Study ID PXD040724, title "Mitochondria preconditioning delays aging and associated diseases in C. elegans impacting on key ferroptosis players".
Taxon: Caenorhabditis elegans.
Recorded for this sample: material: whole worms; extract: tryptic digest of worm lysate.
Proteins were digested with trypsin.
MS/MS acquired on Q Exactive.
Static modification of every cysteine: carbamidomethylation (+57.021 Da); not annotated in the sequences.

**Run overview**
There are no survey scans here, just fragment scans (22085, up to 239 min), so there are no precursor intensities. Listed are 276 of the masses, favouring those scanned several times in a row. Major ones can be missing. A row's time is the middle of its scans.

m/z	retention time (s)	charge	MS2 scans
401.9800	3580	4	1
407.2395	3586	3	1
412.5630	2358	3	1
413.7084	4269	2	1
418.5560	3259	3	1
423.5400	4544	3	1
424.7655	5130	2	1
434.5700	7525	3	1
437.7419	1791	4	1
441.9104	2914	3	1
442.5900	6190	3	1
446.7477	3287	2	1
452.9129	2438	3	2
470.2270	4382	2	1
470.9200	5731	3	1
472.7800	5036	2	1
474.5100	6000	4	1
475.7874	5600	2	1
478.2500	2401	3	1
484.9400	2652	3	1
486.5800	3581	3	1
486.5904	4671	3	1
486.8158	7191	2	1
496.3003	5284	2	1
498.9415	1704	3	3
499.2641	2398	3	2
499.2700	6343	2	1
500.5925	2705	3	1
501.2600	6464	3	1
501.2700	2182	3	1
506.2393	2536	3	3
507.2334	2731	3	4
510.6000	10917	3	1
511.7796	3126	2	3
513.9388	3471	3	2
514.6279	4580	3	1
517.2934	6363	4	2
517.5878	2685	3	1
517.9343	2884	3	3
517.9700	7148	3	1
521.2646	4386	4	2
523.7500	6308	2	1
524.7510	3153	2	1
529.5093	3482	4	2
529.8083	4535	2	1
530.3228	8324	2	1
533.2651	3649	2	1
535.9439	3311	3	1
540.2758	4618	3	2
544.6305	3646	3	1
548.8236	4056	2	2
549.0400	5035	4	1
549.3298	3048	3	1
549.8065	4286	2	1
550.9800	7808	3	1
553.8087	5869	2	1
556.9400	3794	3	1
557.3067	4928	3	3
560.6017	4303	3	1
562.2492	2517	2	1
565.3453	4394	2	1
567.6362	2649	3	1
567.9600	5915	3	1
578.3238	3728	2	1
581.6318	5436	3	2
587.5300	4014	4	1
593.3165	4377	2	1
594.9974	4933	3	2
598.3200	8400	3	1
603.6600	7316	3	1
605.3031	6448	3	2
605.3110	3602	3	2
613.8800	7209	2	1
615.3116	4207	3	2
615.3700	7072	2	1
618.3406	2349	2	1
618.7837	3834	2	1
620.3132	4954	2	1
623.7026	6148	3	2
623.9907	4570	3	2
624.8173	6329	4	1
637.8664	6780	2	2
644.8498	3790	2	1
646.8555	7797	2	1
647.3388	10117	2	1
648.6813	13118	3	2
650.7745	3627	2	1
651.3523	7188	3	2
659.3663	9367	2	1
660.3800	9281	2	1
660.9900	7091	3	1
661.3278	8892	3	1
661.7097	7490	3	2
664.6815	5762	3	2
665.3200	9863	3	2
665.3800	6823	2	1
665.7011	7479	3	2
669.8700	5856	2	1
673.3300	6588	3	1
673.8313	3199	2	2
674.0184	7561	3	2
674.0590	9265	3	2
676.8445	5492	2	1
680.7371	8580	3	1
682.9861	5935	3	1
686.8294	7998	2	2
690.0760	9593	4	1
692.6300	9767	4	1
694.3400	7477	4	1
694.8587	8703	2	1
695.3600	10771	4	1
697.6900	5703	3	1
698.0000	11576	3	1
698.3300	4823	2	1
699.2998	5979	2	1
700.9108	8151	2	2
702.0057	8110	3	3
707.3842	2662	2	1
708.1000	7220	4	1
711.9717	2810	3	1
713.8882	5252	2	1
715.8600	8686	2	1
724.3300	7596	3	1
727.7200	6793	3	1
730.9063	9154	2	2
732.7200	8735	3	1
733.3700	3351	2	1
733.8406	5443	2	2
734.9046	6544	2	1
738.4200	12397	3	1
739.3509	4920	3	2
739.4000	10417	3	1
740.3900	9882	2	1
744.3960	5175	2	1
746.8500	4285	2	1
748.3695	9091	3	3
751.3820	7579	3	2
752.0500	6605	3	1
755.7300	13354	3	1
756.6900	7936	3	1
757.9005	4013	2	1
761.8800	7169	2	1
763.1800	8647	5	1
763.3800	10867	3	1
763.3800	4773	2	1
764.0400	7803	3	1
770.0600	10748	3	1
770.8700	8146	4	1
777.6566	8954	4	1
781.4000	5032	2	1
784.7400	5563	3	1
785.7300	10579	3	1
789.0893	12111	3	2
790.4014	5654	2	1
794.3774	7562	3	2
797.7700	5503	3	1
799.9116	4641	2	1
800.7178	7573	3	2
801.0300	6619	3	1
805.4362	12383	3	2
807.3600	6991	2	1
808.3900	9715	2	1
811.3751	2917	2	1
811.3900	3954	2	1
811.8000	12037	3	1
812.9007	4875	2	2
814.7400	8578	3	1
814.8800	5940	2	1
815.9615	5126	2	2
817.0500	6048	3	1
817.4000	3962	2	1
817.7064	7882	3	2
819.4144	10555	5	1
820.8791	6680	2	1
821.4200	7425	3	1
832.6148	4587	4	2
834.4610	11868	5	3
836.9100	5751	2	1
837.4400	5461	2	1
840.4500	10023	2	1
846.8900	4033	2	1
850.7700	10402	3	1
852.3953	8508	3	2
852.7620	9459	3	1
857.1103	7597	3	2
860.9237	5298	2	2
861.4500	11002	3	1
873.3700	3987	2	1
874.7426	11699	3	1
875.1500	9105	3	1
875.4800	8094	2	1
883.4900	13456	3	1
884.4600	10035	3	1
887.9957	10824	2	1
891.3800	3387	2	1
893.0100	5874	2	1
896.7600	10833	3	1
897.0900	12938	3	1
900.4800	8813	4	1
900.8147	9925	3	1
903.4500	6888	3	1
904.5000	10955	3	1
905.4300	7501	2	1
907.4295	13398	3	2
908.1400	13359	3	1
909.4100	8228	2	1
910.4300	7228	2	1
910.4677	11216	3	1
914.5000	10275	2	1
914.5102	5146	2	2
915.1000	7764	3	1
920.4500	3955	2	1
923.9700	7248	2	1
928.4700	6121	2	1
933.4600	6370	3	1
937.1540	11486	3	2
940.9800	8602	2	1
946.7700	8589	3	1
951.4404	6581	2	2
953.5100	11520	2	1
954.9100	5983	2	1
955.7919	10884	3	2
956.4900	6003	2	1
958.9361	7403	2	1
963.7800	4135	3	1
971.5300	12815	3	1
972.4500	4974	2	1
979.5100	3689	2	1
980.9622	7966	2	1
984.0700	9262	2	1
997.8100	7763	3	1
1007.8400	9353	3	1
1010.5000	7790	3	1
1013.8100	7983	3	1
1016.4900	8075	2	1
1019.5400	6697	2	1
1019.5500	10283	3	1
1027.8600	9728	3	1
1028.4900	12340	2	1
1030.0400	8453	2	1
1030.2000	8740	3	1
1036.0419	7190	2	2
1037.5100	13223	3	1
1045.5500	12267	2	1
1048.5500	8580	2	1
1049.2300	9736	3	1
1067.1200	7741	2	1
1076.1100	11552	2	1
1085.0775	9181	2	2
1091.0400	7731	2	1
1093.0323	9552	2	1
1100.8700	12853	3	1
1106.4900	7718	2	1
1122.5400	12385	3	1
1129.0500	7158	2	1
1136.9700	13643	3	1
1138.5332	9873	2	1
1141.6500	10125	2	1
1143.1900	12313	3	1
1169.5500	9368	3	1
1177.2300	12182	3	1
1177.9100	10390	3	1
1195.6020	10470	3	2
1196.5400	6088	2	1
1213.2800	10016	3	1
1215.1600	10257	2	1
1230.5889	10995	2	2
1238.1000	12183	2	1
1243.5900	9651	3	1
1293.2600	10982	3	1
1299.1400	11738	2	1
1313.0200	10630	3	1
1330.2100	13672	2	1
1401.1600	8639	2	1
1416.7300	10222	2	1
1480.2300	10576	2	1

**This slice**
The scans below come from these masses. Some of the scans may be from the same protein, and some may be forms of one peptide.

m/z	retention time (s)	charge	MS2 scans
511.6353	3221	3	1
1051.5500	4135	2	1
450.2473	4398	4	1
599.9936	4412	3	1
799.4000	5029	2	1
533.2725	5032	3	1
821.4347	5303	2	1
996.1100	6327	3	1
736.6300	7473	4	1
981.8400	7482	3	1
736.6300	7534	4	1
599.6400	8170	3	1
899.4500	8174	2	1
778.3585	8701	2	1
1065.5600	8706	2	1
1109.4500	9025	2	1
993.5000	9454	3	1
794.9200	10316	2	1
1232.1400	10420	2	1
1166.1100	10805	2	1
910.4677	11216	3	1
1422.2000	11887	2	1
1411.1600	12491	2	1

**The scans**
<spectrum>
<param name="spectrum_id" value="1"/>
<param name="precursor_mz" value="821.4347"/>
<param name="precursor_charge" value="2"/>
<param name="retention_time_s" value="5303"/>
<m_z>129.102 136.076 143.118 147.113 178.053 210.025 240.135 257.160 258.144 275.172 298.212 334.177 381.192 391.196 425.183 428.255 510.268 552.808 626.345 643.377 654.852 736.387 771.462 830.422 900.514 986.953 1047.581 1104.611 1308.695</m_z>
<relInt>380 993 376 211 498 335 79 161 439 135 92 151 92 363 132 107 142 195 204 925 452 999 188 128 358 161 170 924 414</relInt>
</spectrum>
Sequence: GIYGFGFEKPSAIQK
Estimated confidence: very strong, 99%
From: Eukaryotic initiation factor 4A (inf-1, P27639)
Identified fragments: 736.387 y13++ | 136.076 imm(Y) | 643.377 y6 | 1104.611 y10 | 654.852 y12++ | 258.144 y2-NH3 | 1308.695 y12 | 129.102 y1-H2O | 143.118 a2 | 391.196 b4 | 900.514 y8 | 147.113 y1 | 626.345 y11++ | 552.808 y10++ | 771.462 y7 | 1047.581 y9 | 257.160 y2-H2O | 334.177 b3 | 275.172 y2 | 425.183 internal YGFG

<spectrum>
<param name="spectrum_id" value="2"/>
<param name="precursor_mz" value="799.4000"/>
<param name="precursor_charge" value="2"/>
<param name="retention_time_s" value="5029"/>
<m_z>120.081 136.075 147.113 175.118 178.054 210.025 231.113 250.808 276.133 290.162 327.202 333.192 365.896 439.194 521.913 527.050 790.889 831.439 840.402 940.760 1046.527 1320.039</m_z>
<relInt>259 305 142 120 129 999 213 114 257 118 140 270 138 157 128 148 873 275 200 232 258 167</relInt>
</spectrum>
Sequence: QFYINVQKDEWK
Estimated confidence: strong, 90%
From: Eukaryotic initiation factor 4A (inf-1, P27639)
Identified fragments: 790.889 precursor-NH3++ | 136.075 imm(Y) | 333.192 y2 | 120.081 imm(F) | 1046.527 y8 | 276.133 b2 | 439.194 b3 | 147.113 y1 | 327.202 internal INV

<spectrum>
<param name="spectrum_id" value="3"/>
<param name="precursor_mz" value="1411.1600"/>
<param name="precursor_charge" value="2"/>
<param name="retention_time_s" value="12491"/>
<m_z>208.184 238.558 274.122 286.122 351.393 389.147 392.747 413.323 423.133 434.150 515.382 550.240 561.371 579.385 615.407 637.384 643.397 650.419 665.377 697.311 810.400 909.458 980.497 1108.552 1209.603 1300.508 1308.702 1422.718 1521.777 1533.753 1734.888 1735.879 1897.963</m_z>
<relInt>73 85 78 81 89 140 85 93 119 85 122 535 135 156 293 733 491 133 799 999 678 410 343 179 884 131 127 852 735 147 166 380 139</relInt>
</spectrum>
Sequence: FDCLCDLYNVVNVTQAVIFCNTR
Estimated confidence: very strong, 99%
From: Eukaryotic initiation factor 4A (inf-1, P27639)
Identified fragments: 697.311 y5 | 1209.603 y10 | 1422.718 y12 | 1521.777 y13 | 810.400 y6 | 550.240 y4 | 909.458 y7 | 980.497 y8 | 1108.552 y9 | 1734.888 y15 | 389.147 internal DCL | 1897.963 y16 | 1300.508 b10 | 423.133 b3 | 434.150 internal CLC | 274.122 internal CL

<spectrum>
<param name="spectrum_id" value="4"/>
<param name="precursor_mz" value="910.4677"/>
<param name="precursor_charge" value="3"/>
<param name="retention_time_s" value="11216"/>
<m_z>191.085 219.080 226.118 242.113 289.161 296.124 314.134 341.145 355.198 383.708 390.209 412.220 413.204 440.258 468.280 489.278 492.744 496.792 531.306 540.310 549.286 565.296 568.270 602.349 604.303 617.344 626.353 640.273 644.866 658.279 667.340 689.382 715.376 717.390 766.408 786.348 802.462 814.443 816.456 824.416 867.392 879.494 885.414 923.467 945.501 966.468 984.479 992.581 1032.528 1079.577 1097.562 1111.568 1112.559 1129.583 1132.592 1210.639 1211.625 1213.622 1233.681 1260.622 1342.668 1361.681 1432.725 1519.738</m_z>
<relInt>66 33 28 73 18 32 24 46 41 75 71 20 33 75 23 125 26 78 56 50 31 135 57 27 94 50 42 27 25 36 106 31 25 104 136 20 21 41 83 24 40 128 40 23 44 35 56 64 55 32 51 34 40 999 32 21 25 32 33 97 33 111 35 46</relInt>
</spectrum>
Sequence: SMPQDVQVVLLSATMPSEVLDVTNR
Estimated confidence: very strong, 99%
From: Eukaryotic initiation factor 4A (inf-1, P27639)
Identified fragments: 1129.583 y10 | 565.296 y10++ | 489.278 y4 | 1361.681 y12 | 667.340 internal PQDVQV | 717.390 y6 | 1260.622 y11 | 604.303 y5 | 816.456 y7 | 390.209 y3 | 191.085 a2 | 568.270 internal PQDVQ | 984.479 b9 | 1032.528 y9 | 1097.562 b10 | 341.145 internal PQD | 1519.738 y14 | 945.501 y8 | 885.414 b8 | 1112.559 y10-NH3 | 867.392 b8-H2O | 658.279 b6 | 966.468 b9-H2O | 1111.568 y10-H2O | 219.080 b2 | 413.204 internal PSEV | 296.124 internal PSE-H2O | 226.118 internal PQ | 640.273 b6-H2O | 314.134 internal PSE | 1210.639 b11 | 786.348 b7 | 289.161 y2

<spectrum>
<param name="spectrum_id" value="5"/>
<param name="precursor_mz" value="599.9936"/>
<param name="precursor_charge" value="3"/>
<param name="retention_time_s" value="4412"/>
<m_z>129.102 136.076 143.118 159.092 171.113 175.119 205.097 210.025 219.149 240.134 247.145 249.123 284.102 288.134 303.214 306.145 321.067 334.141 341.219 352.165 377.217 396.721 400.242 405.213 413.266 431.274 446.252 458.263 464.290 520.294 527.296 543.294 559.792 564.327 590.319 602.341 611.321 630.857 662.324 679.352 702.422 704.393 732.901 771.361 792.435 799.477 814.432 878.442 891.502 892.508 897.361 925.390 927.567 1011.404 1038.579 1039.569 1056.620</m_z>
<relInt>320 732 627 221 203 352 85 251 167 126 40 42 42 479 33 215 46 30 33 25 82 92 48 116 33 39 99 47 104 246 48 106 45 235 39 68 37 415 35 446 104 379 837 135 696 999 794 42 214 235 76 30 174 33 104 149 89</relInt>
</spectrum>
Relative to scan 1, the neutral mass is about 156.10 Da heavier. Moved by the same mass: that scan's y1 to 303.214 (y2 here), y2 to 431.274 (y3 here), y6 to 799.477 (y7 here), y7 to 927.567 (y8 here), y8 to 1056.620 (y9 here).
Sequence: GIYGFGFEKPSAIQKR
Estimated confidence: very strong, 99%
From: Eukaryotic initiation factor 4A (inf-1, P27639)
Identified fragments: 799.477 y7 | 732.901 y13++ | 814.432 y14++ | 136.076 imm(Y) | 143.118 a2 | 630.857 y11++ | 704.393 y12++ | 175.119 y1 | 520.294 y9-NH3++ | 171.113 b2 | 927.567 y8 | 543.294 y14+++ | 702.422 y6 | 464.290 y8++ | 1056.620 y9 | 205.097 internal GF | 602.341 y10++ | 400.242 y7++ | 431.274 y3 | 303.214 y2 | 334.141 internal GFE | 352.165 internal FGF
Likely interfering peptide: GTFVLDNFKR (2+, m/z 598.83): 306.145 b3 | 405.213 b4 | 564.327 y4 | 679.352 y5 | 792.435 y6 | 891.502 y7 | 1038.579 y8

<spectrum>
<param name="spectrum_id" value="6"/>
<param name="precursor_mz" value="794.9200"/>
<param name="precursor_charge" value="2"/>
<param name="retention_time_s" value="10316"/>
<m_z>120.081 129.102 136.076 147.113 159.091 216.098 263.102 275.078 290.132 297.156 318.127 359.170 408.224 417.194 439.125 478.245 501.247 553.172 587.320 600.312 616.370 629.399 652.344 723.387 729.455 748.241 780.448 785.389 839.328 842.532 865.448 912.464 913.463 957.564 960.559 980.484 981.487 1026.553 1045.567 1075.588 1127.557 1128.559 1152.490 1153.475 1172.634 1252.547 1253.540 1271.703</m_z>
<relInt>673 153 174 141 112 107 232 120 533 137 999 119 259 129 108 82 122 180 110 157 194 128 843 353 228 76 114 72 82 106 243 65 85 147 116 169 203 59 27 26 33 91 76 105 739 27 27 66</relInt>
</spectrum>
Sequence: MWVPDSMIGALIGAK
Estimated confidence: strong, 90%
From: K Homology domain-containing protein (imph-1, K8FE02)
Identified fragments: 318.127 b2 | 1172.634 y12 | 290.132 a2 | 129.102 y1-H2O | 147.113 y1 | 417.194 b3 | 629.399 y7 | 960.559 y10 | 159.091 imm(W) | 1271.703 y13 | 1075.588 y11
Likely interfering peptide: AGSVWVNCYDVFDAAAPFGGFK (3+, m/z 793.37): 216.098 b3 | 408.224 y4 | 501.247 b5 | 600.312 b6 | 652.344 y6 | 723.387 y7 | 980.484 y10 | 1127.557 y11

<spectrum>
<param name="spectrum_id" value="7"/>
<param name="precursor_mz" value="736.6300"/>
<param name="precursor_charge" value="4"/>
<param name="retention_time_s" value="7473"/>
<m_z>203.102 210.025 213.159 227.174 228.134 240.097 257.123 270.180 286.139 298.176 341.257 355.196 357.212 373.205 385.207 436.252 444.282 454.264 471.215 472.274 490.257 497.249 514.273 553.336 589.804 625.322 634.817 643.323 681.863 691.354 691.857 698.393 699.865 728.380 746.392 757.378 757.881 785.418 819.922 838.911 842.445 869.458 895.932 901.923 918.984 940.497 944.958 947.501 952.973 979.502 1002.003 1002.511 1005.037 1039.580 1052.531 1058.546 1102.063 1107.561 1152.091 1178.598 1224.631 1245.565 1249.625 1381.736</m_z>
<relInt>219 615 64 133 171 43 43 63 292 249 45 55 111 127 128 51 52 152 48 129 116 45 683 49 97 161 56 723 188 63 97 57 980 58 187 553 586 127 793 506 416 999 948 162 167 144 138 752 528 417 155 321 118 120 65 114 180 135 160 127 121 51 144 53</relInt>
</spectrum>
Sequence: GIDVQQVSLVINYDLPSNRENYIHR with an M+1 precursor
Estimated confidence: moderate, 70%
Not ruled out: GIDVQ(+0.98)QVSLVINYDLPSNRENYIHR (very weak, 5%); GIDVQQ(+0.98)VSLVINYDLPSNRENYIHR (very weak, 5%)
From: Eukaryotic initiation factor 4A (inf-1, P27639)
Identified fragments for the first candidate: 699.865 y11++ | 895.932 y14++ | 643.323 y10++ | 757.881 y12++ isotope | 757.378 y12++ | 838.911 y13++ | 1002.511 y16++ isotope | 286.139 b3 | 298.176 internal LPS | 1102.063 y18++ | 1002.003 y16++ | 385.207 b4 | 1039.580 b10 | 1058.546 y17++ | 357.212 a4 | 691.857 y11-NH3++ isotope | 691.354 y11-NH3++

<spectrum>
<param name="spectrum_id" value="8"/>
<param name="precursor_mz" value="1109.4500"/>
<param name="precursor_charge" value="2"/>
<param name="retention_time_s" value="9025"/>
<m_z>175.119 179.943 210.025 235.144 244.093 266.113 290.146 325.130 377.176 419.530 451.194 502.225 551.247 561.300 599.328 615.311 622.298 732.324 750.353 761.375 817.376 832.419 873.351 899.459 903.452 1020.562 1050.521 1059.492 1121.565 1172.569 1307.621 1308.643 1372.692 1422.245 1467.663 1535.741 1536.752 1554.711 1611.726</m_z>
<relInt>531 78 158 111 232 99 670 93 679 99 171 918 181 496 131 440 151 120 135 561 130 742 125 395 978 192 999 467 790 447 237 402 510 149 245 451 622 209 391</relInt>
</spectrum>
Sequence: no reliable match

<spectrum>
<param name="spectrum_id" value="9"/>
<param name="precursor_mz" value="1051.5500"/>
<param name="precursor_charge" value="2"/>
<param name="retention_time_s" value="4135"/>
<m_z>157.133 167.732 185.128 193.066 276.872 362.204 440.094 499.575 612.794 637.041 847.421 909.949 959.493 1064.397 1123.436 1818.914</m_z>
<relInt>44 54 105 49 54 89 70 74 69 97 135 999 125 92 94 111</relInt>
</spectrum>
Sequence: AIVPCTTGKDVIAQAQSGTGK
Estimated confidence: weak, 60%
From: Eukaryotic initiation factor 4A (inf-1, P27639), if the peptide is right
Identified fragments: 909.949 y18++ | 847.421 y9 | 959.493 y19++ | 1818.914 y18 | 185.128 b2 | 362.204 y4 | 157.133 a2

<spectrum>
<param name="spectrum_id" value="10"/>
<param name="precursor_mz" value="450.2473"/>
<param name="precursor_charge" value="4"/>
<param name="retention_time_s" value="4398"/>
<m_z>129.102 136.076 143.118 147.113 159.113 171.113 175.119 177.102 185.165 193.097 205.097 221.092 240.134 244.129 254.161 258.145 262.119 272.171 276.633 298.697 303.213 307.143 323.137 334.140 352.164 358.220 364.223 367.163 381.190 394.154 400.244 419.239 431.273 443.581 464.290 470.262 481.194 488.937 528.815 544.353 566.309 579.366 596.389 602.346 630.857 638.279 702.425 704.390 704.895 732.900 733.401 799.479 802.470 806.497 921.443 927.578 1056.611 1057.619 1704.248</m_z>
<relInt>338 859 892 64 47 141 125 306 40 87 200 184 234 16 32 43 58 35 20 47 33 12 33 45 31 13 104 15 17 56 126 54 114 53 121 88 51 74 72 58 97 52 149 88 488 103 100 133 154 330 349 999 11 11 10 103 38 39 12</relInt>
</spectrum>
The same neutral mass as scan 5, at another charge and at about the same time. Recurring here: scan 5's y7++, y8, y8++, y9, y10++, y11++, y12++ and y13++.
Sequence: GIYGFGFEKPSAIQKR
Estimated confidence: very strong, 99%
From: Eukaryotic initiation factor 4A (inf-1, P27639)
Identified fragments: 799.479 y7 | 143.118 a2 | 136.076 imm(Y) | 630.857 y11++ | 733.401 y13++ isotope | 732.900 y13++ | 177.102 internal GF-CO | 240.134 internal EK-H2O | 205.097 internal GF | 221.092 internal YG | 704.895 y12++ isotope | 171.113 b2 | 704.390 y12++ | 400.244 y7++ | 175.119 y1 | 464.290 y8++ | 431.273 y3 | 927.578 y8 | 702.425 y6 | 602.346 y10++ | 193.097 internal YG-CO | 488.937 y13+++ | 528.815 y9++ | 262.119 internal GFG | 544.353 y4 | 334.140 internal GFE | 258.145 internal EK | 1057.619 y9 isotope | 1056.611 y9 | 303.213 y2 | 352.164 internal FGF

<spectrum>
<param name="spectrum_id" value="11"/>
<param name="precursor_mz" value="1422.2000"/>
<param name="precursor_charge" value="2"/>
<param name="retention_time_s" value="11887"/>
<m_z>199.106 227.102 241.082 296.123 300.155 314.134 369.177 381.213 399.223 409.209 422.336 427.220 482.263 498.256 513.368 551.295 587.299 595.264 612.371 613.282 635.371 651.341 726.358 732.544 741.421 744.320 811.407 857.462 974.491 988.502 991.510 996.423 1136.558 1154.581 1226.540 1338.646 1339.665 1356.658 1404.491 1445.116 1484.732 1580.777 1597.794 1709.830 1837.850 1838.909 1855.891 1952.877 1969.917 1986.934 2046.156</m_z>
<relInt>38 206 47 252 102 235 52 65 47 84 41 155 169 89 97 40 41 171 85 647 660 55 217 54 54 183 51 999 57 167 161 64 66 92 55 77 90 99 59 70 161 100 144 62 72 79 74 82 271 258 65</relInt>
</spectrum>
Sequence: QLKEIESYYTTQIEEMPESIADLI
Estimated confidence: strong, 90%
From: Eukaryotic initiation factor 4A (inf-1, P27639)
Identified fragments: 857.462 y8 | 613.282 internal PESIAD | 1969.917 b16-NH3 | 1986.934 b16 | 296.123 internal PES-H2O | 314.134 internal PES | 227.102 internal PE | 482.263 b4-NH3 | 988.502 y9 | 1484.732 b12 | 991.510 b8 | 427.220 internal PESI | 1597.794 b13 | 300.155 internal IAD | 1580.777 b13-NH3 | 1356.658 b11 | 1154.581 b9 | 498.256 internal PESIA | 612.371 b5 | 1338.646 b11-H2O | 1855.891 b15 | 1136.558 b9-H2O | 1709.830 b14-NH3 | 974.491 b8-NH3 | 741.421 b6 | 811.407 b7-NH3 | 199.106 internal PE-CO

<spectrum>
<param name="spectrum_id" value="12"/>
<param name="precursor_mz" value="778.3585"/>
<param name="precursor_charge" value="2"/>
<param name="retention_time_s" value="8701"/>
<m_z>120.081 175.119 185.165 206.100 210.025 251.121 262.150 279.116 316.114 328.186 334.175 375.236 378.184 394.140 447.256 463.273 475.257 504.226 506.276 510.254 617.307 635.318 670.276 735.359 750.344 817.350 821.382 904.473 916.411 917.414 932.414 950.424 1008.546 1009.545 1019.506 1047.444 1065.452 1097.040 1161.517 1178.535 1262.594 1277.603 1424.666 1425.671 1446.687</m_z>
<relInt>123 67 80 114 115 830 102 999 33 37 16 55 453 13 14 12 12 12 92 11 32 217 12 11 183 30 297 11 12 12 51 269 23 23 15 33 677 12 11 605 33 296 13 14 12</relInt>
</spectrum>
Sequence: MFVLDEADEMLSR
Estimated confidence: very strong, 99%
From: Eukaryotic initiation factor 4A (inf-1, P27639)
Identified fragments: 279.116 b2 | 251.121 a2 | 1065.452 y9 | 1178.535 y10 | 378.184 b3 | 821.382 y7 | 1277.603 y11 | 950.424 y8 | 635.318 y5 | 750.344 y6 | 120.081 imm(F) | 262.150 y2 | 506.276 y4 | 175.119 y1 | 375.236 y3 | 932.414 y8-H2O | 328.186 internal VLD | 1047.444 y9-H2O | 316.114 internal DEA | 617.307 y5-H2O | 1425.671 y12 isotope | 1424.666 y12 | 475.257 internal FVLD | 1161.517 y10-NH3
Likely interfering peptide: MGHLACFVPGMFALQAINEDTEEEKLR (4+, m/z 777.38): 670.276 b6 | 817.350 b7 | 904.473 y7 | 916.411 b8 | 1019.506 y8

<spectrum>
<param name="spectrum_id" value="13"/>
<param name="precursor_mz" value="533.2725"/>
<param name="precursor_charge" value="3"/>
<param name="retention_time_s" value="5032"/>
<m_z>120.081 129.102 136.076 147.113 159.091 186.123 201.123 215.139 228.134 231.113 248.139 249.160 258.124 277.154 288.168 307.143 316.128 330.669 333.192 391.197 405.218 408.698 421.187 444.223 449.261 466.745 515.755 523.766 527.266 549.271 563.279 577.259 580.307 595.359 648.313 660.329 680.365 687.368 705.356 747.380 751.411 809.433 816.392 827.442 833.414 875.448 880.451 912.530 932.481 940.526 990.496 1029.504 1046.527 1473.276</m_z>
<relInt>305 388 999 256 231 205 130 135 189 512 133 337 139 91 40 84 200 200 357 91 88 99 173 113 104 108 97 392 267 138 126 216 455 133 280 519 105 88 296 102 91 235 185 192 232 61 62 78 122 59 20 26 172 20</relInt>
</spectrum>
The same neutral mass as scan 2, at another charge and at about the same time. Shared peaks include that scan's y1, y2 and y8.
Sequence: QFYINVQKDEWK
Estimated confidence: very strong, 99%
From: Eukaryotic initiation factor 4A (inf-1, P27639)
Identified fragments: 136.076 imm(Y) | 580.307 y9++ | 523.766 y8++ | 129.102 y1-H2O | 333.192 y2 | 249.160 internal YI-CO | 120.081 imm(F) | 705.356 y5 | 648.313 b5-H2O | 527.266 precursor-H2O+++ | 147.113 y1 | 833.414 y6 | 159.091 imm(W) | 577.259 y4 | 316.128 internal EW | 228.134 internal IN | 816.392 y6-NH3 | 421.187 b3-H2O | 1046.527 y8 | 258.124 b2-H2O | 248.139 a2 | 932.481 y7 | 444.223 y3-H2O | 466.745 y7++ | 747.380 b6-H2O | 408.698 y6-NH3++ | 277.154 internal YI | 391.197 internal YIN | 875.448 b7-H2O | 1029.504 y8-NH3

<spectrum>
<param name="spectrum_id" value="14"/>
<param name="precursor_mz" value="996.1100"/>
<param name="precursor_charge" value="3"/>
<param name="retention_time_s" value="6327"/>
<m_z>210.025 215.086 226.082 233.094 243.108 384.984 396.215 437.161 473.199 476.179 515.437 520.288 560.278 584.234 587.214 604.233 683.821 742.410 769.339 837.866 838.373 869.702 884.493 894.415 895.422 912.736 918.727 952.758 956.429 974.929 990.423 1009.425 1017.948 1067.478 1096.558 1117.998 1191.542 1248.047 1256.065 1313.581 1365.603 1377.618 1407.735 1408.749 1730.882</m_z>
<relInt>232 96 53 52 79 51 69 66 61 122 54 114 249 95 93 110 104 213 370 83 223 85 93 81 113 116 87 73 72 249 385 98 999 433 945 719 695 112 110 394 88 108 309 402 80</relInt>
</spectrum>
Sequence: MTENQFTVSCLHGDMDQAERDTIMR with an M+1 precursor
Estimated confidence: very strong, 98%
From: Eukaryotic initiation factor 4A (inf-1, P27639)
Identified fragments: 1017.948 y17++ | 1117.998 y19++ | 1191.542 y20++ | 1067.478 y18++ | 769.339 y13++ | 560.278 y9++ | 838.373 y14++ isotope | 476.179 b4 | 520.288 y4 | 604.233 b5 | 1009.425 y17-NH3++ | 215.086 b2-H2O | 587.214 b5-NH3 | 1365.603 y11 | 837.866 y14++ | 894.415 y15++ | 243.108 internal NQ | 396.215 y6++ | 473.199 internal TENQ | 233.094 b2

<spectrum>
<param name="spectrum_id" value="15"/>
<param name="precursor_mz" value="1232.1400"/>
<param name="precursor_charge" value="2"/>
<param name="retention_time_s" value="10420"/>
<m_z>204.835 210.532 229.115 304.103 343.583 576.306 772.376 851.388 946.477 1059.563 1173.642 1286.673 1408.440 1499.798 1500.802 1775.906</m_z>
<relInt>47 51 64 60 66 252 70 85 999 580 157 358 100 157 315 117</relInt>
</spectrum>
Sequence: VMSALGEYLNVNILPCIGGTSVR
Estimated confidence: strong, 90%
From: Eukaryotic initiation factor 4A (inf-1, P27639)
Identified fragments: 946.477 y9 | 1059.563 y10 | 1286.673 y12 | 1500.802 b14-NH3 | 576.306 y6 | 1499.798 y14 | 851.388 b8

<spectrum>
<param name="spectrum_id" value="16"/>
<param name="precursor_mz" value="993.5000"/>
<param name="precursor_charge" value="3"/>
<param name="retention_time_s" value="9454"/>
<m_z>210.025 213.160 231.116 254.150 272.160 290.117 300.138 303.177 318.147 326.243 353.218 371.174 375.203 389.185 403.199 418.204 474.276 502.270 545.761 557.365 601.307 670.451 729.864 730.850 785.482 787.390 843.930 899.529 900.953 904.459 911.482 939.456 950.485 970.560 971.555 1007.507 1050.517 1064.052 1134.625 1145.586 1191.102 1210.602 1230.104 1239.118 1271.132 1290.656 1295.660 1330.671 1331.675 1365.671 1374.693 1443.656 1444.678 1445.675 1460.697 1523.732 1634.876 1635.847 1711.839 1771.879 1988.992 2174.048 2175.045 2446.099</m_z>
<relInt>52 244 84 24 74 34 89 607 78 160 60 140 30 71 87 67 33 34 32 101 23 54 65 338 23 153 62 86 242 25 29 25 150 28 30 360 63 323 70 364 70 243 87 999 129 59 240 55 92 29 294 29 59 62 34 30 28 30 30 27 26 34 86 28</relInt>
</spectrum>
Sequence: VMSALGEYLNVNILPCIGGTSVRDDQR with an M+1 precursor
Estimated confidence: strong, 95%
Not ruled out: VMSALGEYLN(+0.98)VNILPCIGGTSVRDDQR (very weak, 5%)
From: Eukaryotic initiation factor 4A (inf-1, P27639)
Identified fragments for the first candidate: 303.177 y2 | 1145.586 y20++ | 1007.507 y18++ | 730.850 y13++ | 1064.052 y19++ | 900.953 y16++ | 787.390 y14++ | 950.485 y17++ | 371.174 b4-H2O | 300.138 b3-H2O | 403.199 internal MSAL | 1230.104 y22-NH3++ | 231.116 b2 | 318.147 b3 | 272.160 internal SAL | 389.185 b4 | 418.204 y3 | 843.930 y15++ | 1330.671 y24++ | 290.117 internal MSA | 1460.697 y13 | 502.270 b5 | 474.276 a5 | 545.761 y10++ | 1443.656 y13-NH3 | 1365.671 y25-NH3++ | 254.150 internal SAL-H2O

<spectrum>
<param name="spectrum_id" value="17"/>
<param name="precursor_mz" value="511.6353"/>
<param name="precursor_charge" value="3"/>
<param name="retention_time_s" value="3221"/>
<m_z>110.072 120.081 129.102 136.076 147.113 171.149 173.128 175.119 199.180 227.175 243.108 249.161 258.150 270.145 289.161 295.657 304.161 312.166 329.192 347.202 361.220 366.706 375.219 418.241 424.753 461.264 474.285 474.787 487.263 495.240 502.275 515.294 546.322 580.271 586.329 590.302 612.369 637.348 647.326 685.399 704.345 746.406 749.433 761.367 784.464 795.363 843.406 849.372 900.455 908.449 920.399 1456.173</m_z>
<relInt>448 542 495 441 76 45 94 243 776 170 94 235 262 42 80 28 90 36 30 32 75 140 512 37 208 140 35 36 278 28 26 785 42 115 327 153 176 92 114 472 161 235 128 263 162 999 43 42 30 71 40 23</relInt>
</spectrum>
Sequence: KLEAGIHVVVGTPGR
Estimated confidence: very strong, 99%
From: Eukaryotic initiation factor 4A (inf-1, P27639)
Identified fragments: 375.219 b7++ | 685.399 y7 | 110.072 imm(H) | 586.329 y6 | 487.263 y5 | 175.119 y1 | 424.753 b8++ | 612.369 b6 | 784.464 y8 | 461.264 y9++ | 366.706 b7-NH3++ | 749.433 b7 | 637.348 y13-H2O++ | 546.322 y11++ | 474.787 b9++ isotope | 312.166 y3-NH3 | 474.285 b9++ | 329.192 y3

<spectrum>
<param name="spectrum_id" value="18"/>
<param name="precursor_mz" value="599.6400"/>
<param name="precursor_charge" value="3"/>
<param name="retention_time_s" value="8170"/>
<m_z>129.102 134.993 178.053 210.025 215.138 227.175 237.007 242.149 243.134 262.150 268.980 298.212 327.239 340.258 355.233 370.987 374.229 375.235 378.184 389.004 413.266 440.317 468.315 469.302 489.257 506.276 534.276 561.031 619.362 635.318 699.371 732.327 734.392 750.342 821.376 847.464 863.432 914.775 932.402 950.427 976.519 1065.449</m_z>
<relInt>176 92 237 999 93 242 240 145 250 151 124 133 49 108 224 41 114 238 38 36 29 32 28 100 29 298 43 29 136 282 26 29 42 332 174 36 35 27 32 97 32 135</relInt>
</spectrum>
Relative to scan 12, this peptide measures about 241.20 Da heavier. The peaks in common include scan 12's y2, y3, y4, y5, y6, y7, y8 and y9.
Sequence: IKMFVLDEADEMLSR
Estimated confidence: strong, 90%
From: Eukaryotic initiation factor 4A (inf-1, P27639)
Identified fragments: 750.342 y6 | 506.276 y4 | 635.318 y5 | 375.235 y3 | 821.376 y7 | 262.150 y2 | 619.362 b5 | 1065.449 y9 | 950.427 y8 | 378.184 internal MFV | 847.464 b7 | 932.402 y8-H2O | 976.519 b8 | 732.327 y6-H2O

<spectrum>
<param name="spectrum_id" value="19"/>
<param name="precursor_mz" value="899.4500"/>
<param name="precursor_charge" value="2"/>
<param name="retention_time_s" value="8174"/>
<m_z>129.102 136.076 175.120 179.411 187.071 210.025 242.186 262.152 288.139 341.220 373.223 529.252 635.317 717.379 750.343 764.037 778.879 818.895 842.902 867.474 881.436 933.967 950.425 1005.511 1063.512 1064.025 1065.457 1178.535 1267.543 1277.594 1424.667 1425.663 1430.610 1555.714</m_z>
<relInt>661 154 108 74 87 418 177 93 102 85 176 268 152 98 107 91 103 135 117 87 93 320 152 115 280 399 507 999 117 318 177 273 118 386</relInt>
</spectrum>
Sequence: IKMFVLDEADEMLSR with an M+1 precursor
Estimated confidence: very strong, 99%
From: Eukaryotic initiation factor 4A (inf-1, P27639)
Identified fragments: 1178.535 y10 | 1065.457 y9 | 1555.714 y13 | 1277.594 y11 | 1425.663 y12 isotope | 1424.667 y12 | 242.186 b2 | 373.223 b3 | 950.425 y8 | 635.317 y5 | 175.120 y1 | 750.343 y6 | 262.152 y2 | 187.071 internal AD

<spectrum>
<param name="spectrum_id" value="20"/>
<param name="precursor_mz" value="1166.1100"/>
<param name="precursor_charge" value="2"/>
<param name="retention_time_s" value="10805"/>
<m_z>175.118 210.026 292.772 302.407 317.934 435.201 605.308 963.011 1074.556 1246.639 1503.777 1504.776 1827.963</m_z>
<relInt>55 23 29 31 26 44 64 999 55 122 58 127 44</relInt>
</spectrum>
Sequence: YIEPPGGISGLTANELLGLMER with an M+1 precursor
Estimated confidence: strong, 90%
From: K Homology domain-containing protein (imph-1, K8FE02)
Identified fragments: 963.011 y19++ | 1504.776 y14 isotope | 1246.639 y11 | 605.308 y5 | 1503.777 y14 | 1074.556 y9 | 175.118 y1 | 435.201 y3 | 1827.963 y18

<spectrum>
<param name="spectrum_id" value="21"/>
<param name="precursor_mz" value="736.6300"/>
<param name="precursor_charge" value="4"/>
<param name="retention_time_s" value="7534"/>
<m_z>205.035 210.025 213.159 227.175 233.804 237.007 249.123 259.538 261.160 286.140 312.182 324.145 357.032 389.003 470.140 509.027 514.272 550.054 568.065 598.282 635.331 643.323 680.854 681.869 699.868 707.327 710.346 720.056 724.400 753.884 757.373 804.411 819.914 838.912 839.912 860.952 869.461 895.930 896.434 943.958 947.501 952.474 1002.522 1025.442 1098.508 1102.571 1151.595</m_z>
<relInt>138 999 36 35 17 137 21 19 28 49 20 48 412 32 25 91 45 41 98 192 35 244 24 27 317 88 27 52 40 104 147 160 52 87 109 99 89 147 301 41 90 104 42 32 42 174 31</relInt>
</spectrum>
Sequence: GIDVQQVSLVINYDLPSNRENYIHR with an M+1 precursor
Estimated confidence: weak, 55%
Not ruled out: GIDVQQ(+0.98)VSLVINYDLPSNRENYIHR (very weak, 15%); GIDVQ(+0.98)QVSLVINYDLPSNRENYIHR (very weak, 15%)
From: Eukaryotic initiation factor 4A (inf-1, P27639)
Identified fragments for the first candidate: 699.868 y11++ | 896.434 y14++ isotope | 643.323 y10++ | 757.373 y12++ | 895.930 y14++ | 952.474 y15++ | 838.912 y13++ | 286.140 b3 | 943.958 y15-NH3++ | 1151.595 y19++ | 312.182 y2

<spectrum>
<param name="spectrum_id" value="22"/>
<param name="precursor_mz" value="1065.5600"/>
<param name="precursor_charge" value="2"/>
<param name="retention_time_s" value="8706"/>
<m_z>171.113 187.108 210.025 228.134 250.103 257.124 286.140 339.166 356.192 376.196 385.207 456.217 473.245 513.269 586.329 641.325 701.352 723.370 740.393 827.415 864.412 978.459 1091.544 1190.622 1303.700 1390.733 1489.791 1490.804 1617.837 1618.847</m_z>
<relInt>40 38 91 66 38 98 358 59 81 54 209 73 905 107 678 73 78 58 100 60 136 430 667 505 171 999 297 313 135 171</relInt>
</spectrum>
Sequence: GIDVQQVSLVINYDLPSNR
Estimated confidence: very strong, 99%
From: Eukaryotic initiation factor 4A (inf-1, P27639)
Identified fragments: 1390.733 y12 | 473.245 y4 | 586.329 y5 | 1091.544 y9 | 1190.622 y10 | 978.459 y8 | 286.140 b3 | 1490.804 y13 isotope | 1489.791 y13 | 385.207 b4 | 1303.700 y11 | 1618.847 y14 isotope | 864.412 y7 | 1617.837 y14 | 513.269 b5 | 740.393 b7 | 257.124 internal QQ | 356.192 internal VQQ | 701.352 y6 | 641.325 b6 | 456.217 y4-NH3 | 228.134 internal VQ | 827.415 b8 | 723.370 b7-NH3 | 376.196 y3 | 171.113 b2 | 187.108 internal VS

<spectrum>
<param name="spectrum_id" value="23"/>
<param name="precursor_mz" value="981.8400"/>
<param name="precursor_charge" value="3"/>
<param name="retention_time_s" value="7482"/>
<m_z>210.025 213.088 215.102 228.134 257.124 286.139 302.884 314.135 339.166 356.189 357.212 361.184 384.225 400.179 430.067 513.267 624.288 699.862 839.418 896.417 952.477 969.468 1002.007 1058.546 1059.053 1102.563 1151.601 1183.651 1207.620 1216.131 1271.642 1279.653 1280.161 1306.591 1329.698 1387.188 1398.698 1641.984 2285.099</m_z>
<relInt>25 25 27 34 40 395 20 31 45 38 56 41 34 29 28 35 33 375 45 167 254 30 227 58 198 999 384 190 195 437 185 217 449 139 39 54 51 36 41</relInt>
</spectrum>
Sequence: GIDVQQ(+0.98)VSLVINYDLPSNRENYIHR
Estimated confidence: strong, 85%
From: Eukaryotic initiation factor 4A (inf-1, P27639)
Identified fragments: 1280.161 y21++ | 1216.131 y20++ | 286.139 b3 | 1151.601 y19++ | 699.862 y11++ | 952.477 y15++ | 1002.007 y16++ | 1207.620 y20-NH3++ | 1271.642 y21-NH3++ | 1058.546 y17++ | 1387.188 y23++ | 1398.698 y11 | 1329.698 y22++ | 513.267 b5 | 228.134 internal VQ | 624.288 b6-H2O | 215.102 internal DV

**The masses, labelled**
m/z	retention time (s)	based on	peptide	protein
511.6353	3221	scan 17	KLEAGIHVVVGTPGR	inf-1
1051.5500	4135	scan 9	AIVPCTTGKDVIAQAQSGTGK (uncertain)	inf-1, if the peptide is right
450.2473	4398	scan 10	GIYGFGFEKPSAIQKR	inf-1
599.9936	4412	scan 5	GIYGFGFEKPSAIQKR	inf-1
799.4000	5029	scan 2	QFYINVQKDEWK	inf-1
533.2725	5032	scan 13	QFYINVQKDEWK	inf-1
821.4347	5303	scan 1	GIYGFGFEKPSAIQK	inf-1
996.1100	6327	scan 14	MTENQFTVSCLHGDMDQAERDTIMR with an M+1 precursor	inf-1
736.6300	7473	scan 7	GIDVQQVSLVINYDLPSNRENYIHR with an M+1 precursor (modification uncertain)	inf-1
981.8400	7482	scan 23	GIDVQQ(+0.98)VSLVINYDLPSNRENYIHR	inf-1
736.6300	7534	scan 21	GIDVQQVSLVINYDLPSNRENYIHR with an M+1 precursor (uncertain)	inf-1
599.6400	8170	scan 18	IKMFVLDEADEMLSR	inf-1
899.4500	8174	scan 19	IKMFVLDEADEMLSR with an M+1 precursor	inf-1
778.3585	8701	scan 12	MFVLDEADEMLSR	inf-1
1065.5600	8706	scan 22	GIDVQQVSLVINYDLPSNR	inf-1
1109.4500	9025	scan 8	unlabelled	-
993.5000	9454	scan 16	VMSALGEYLNVNILPCIGGTSVRDDQR with an M+1 precursor	inf-1
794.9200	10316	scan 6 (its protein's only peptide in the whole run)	MWVPDSMIGALIGAK	imph-1 (rests on one peptide)
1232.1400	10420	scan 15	VMSALGEYLNVNILPCIGGTSVR	inf-1
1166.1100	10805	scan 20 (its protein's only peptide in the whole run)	YIEPPGGISGLTANELLGLMER with an M+1 precursor	imph-1 (rests on one peptide)
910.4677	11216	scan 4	SMPQDVQVVLLSATMPSEVLDVTNR	inf-1
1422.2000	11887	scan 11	QLKEIESYYTTQIEEMPESIADLI	inf-1
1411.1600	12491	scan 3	FDCLCDLYNVVNVTQAVIFCNTR	inf-1

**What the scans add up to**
- Scans 1, 2, 3, 4, 5, 7, 10, 11, 12, 13, 14, 15, 16, 17, 18, 19, 21, 22 and 23: 14 peptides of Eukaryotic initiation factor 4A (inf-1, P27639). These scans cover residues 43-58, 116-157, 172-186, 198-222, 244-278, 288-312, 331-355 and 379-402 of its 402 residues. Scan 9 may belong here too.
- Scans 6 and 20: 2 peptides of K Homology domain-containing protein (imph-1, K8FE02). These scans cover residues 437-458 and 571-585 of its 854 residues.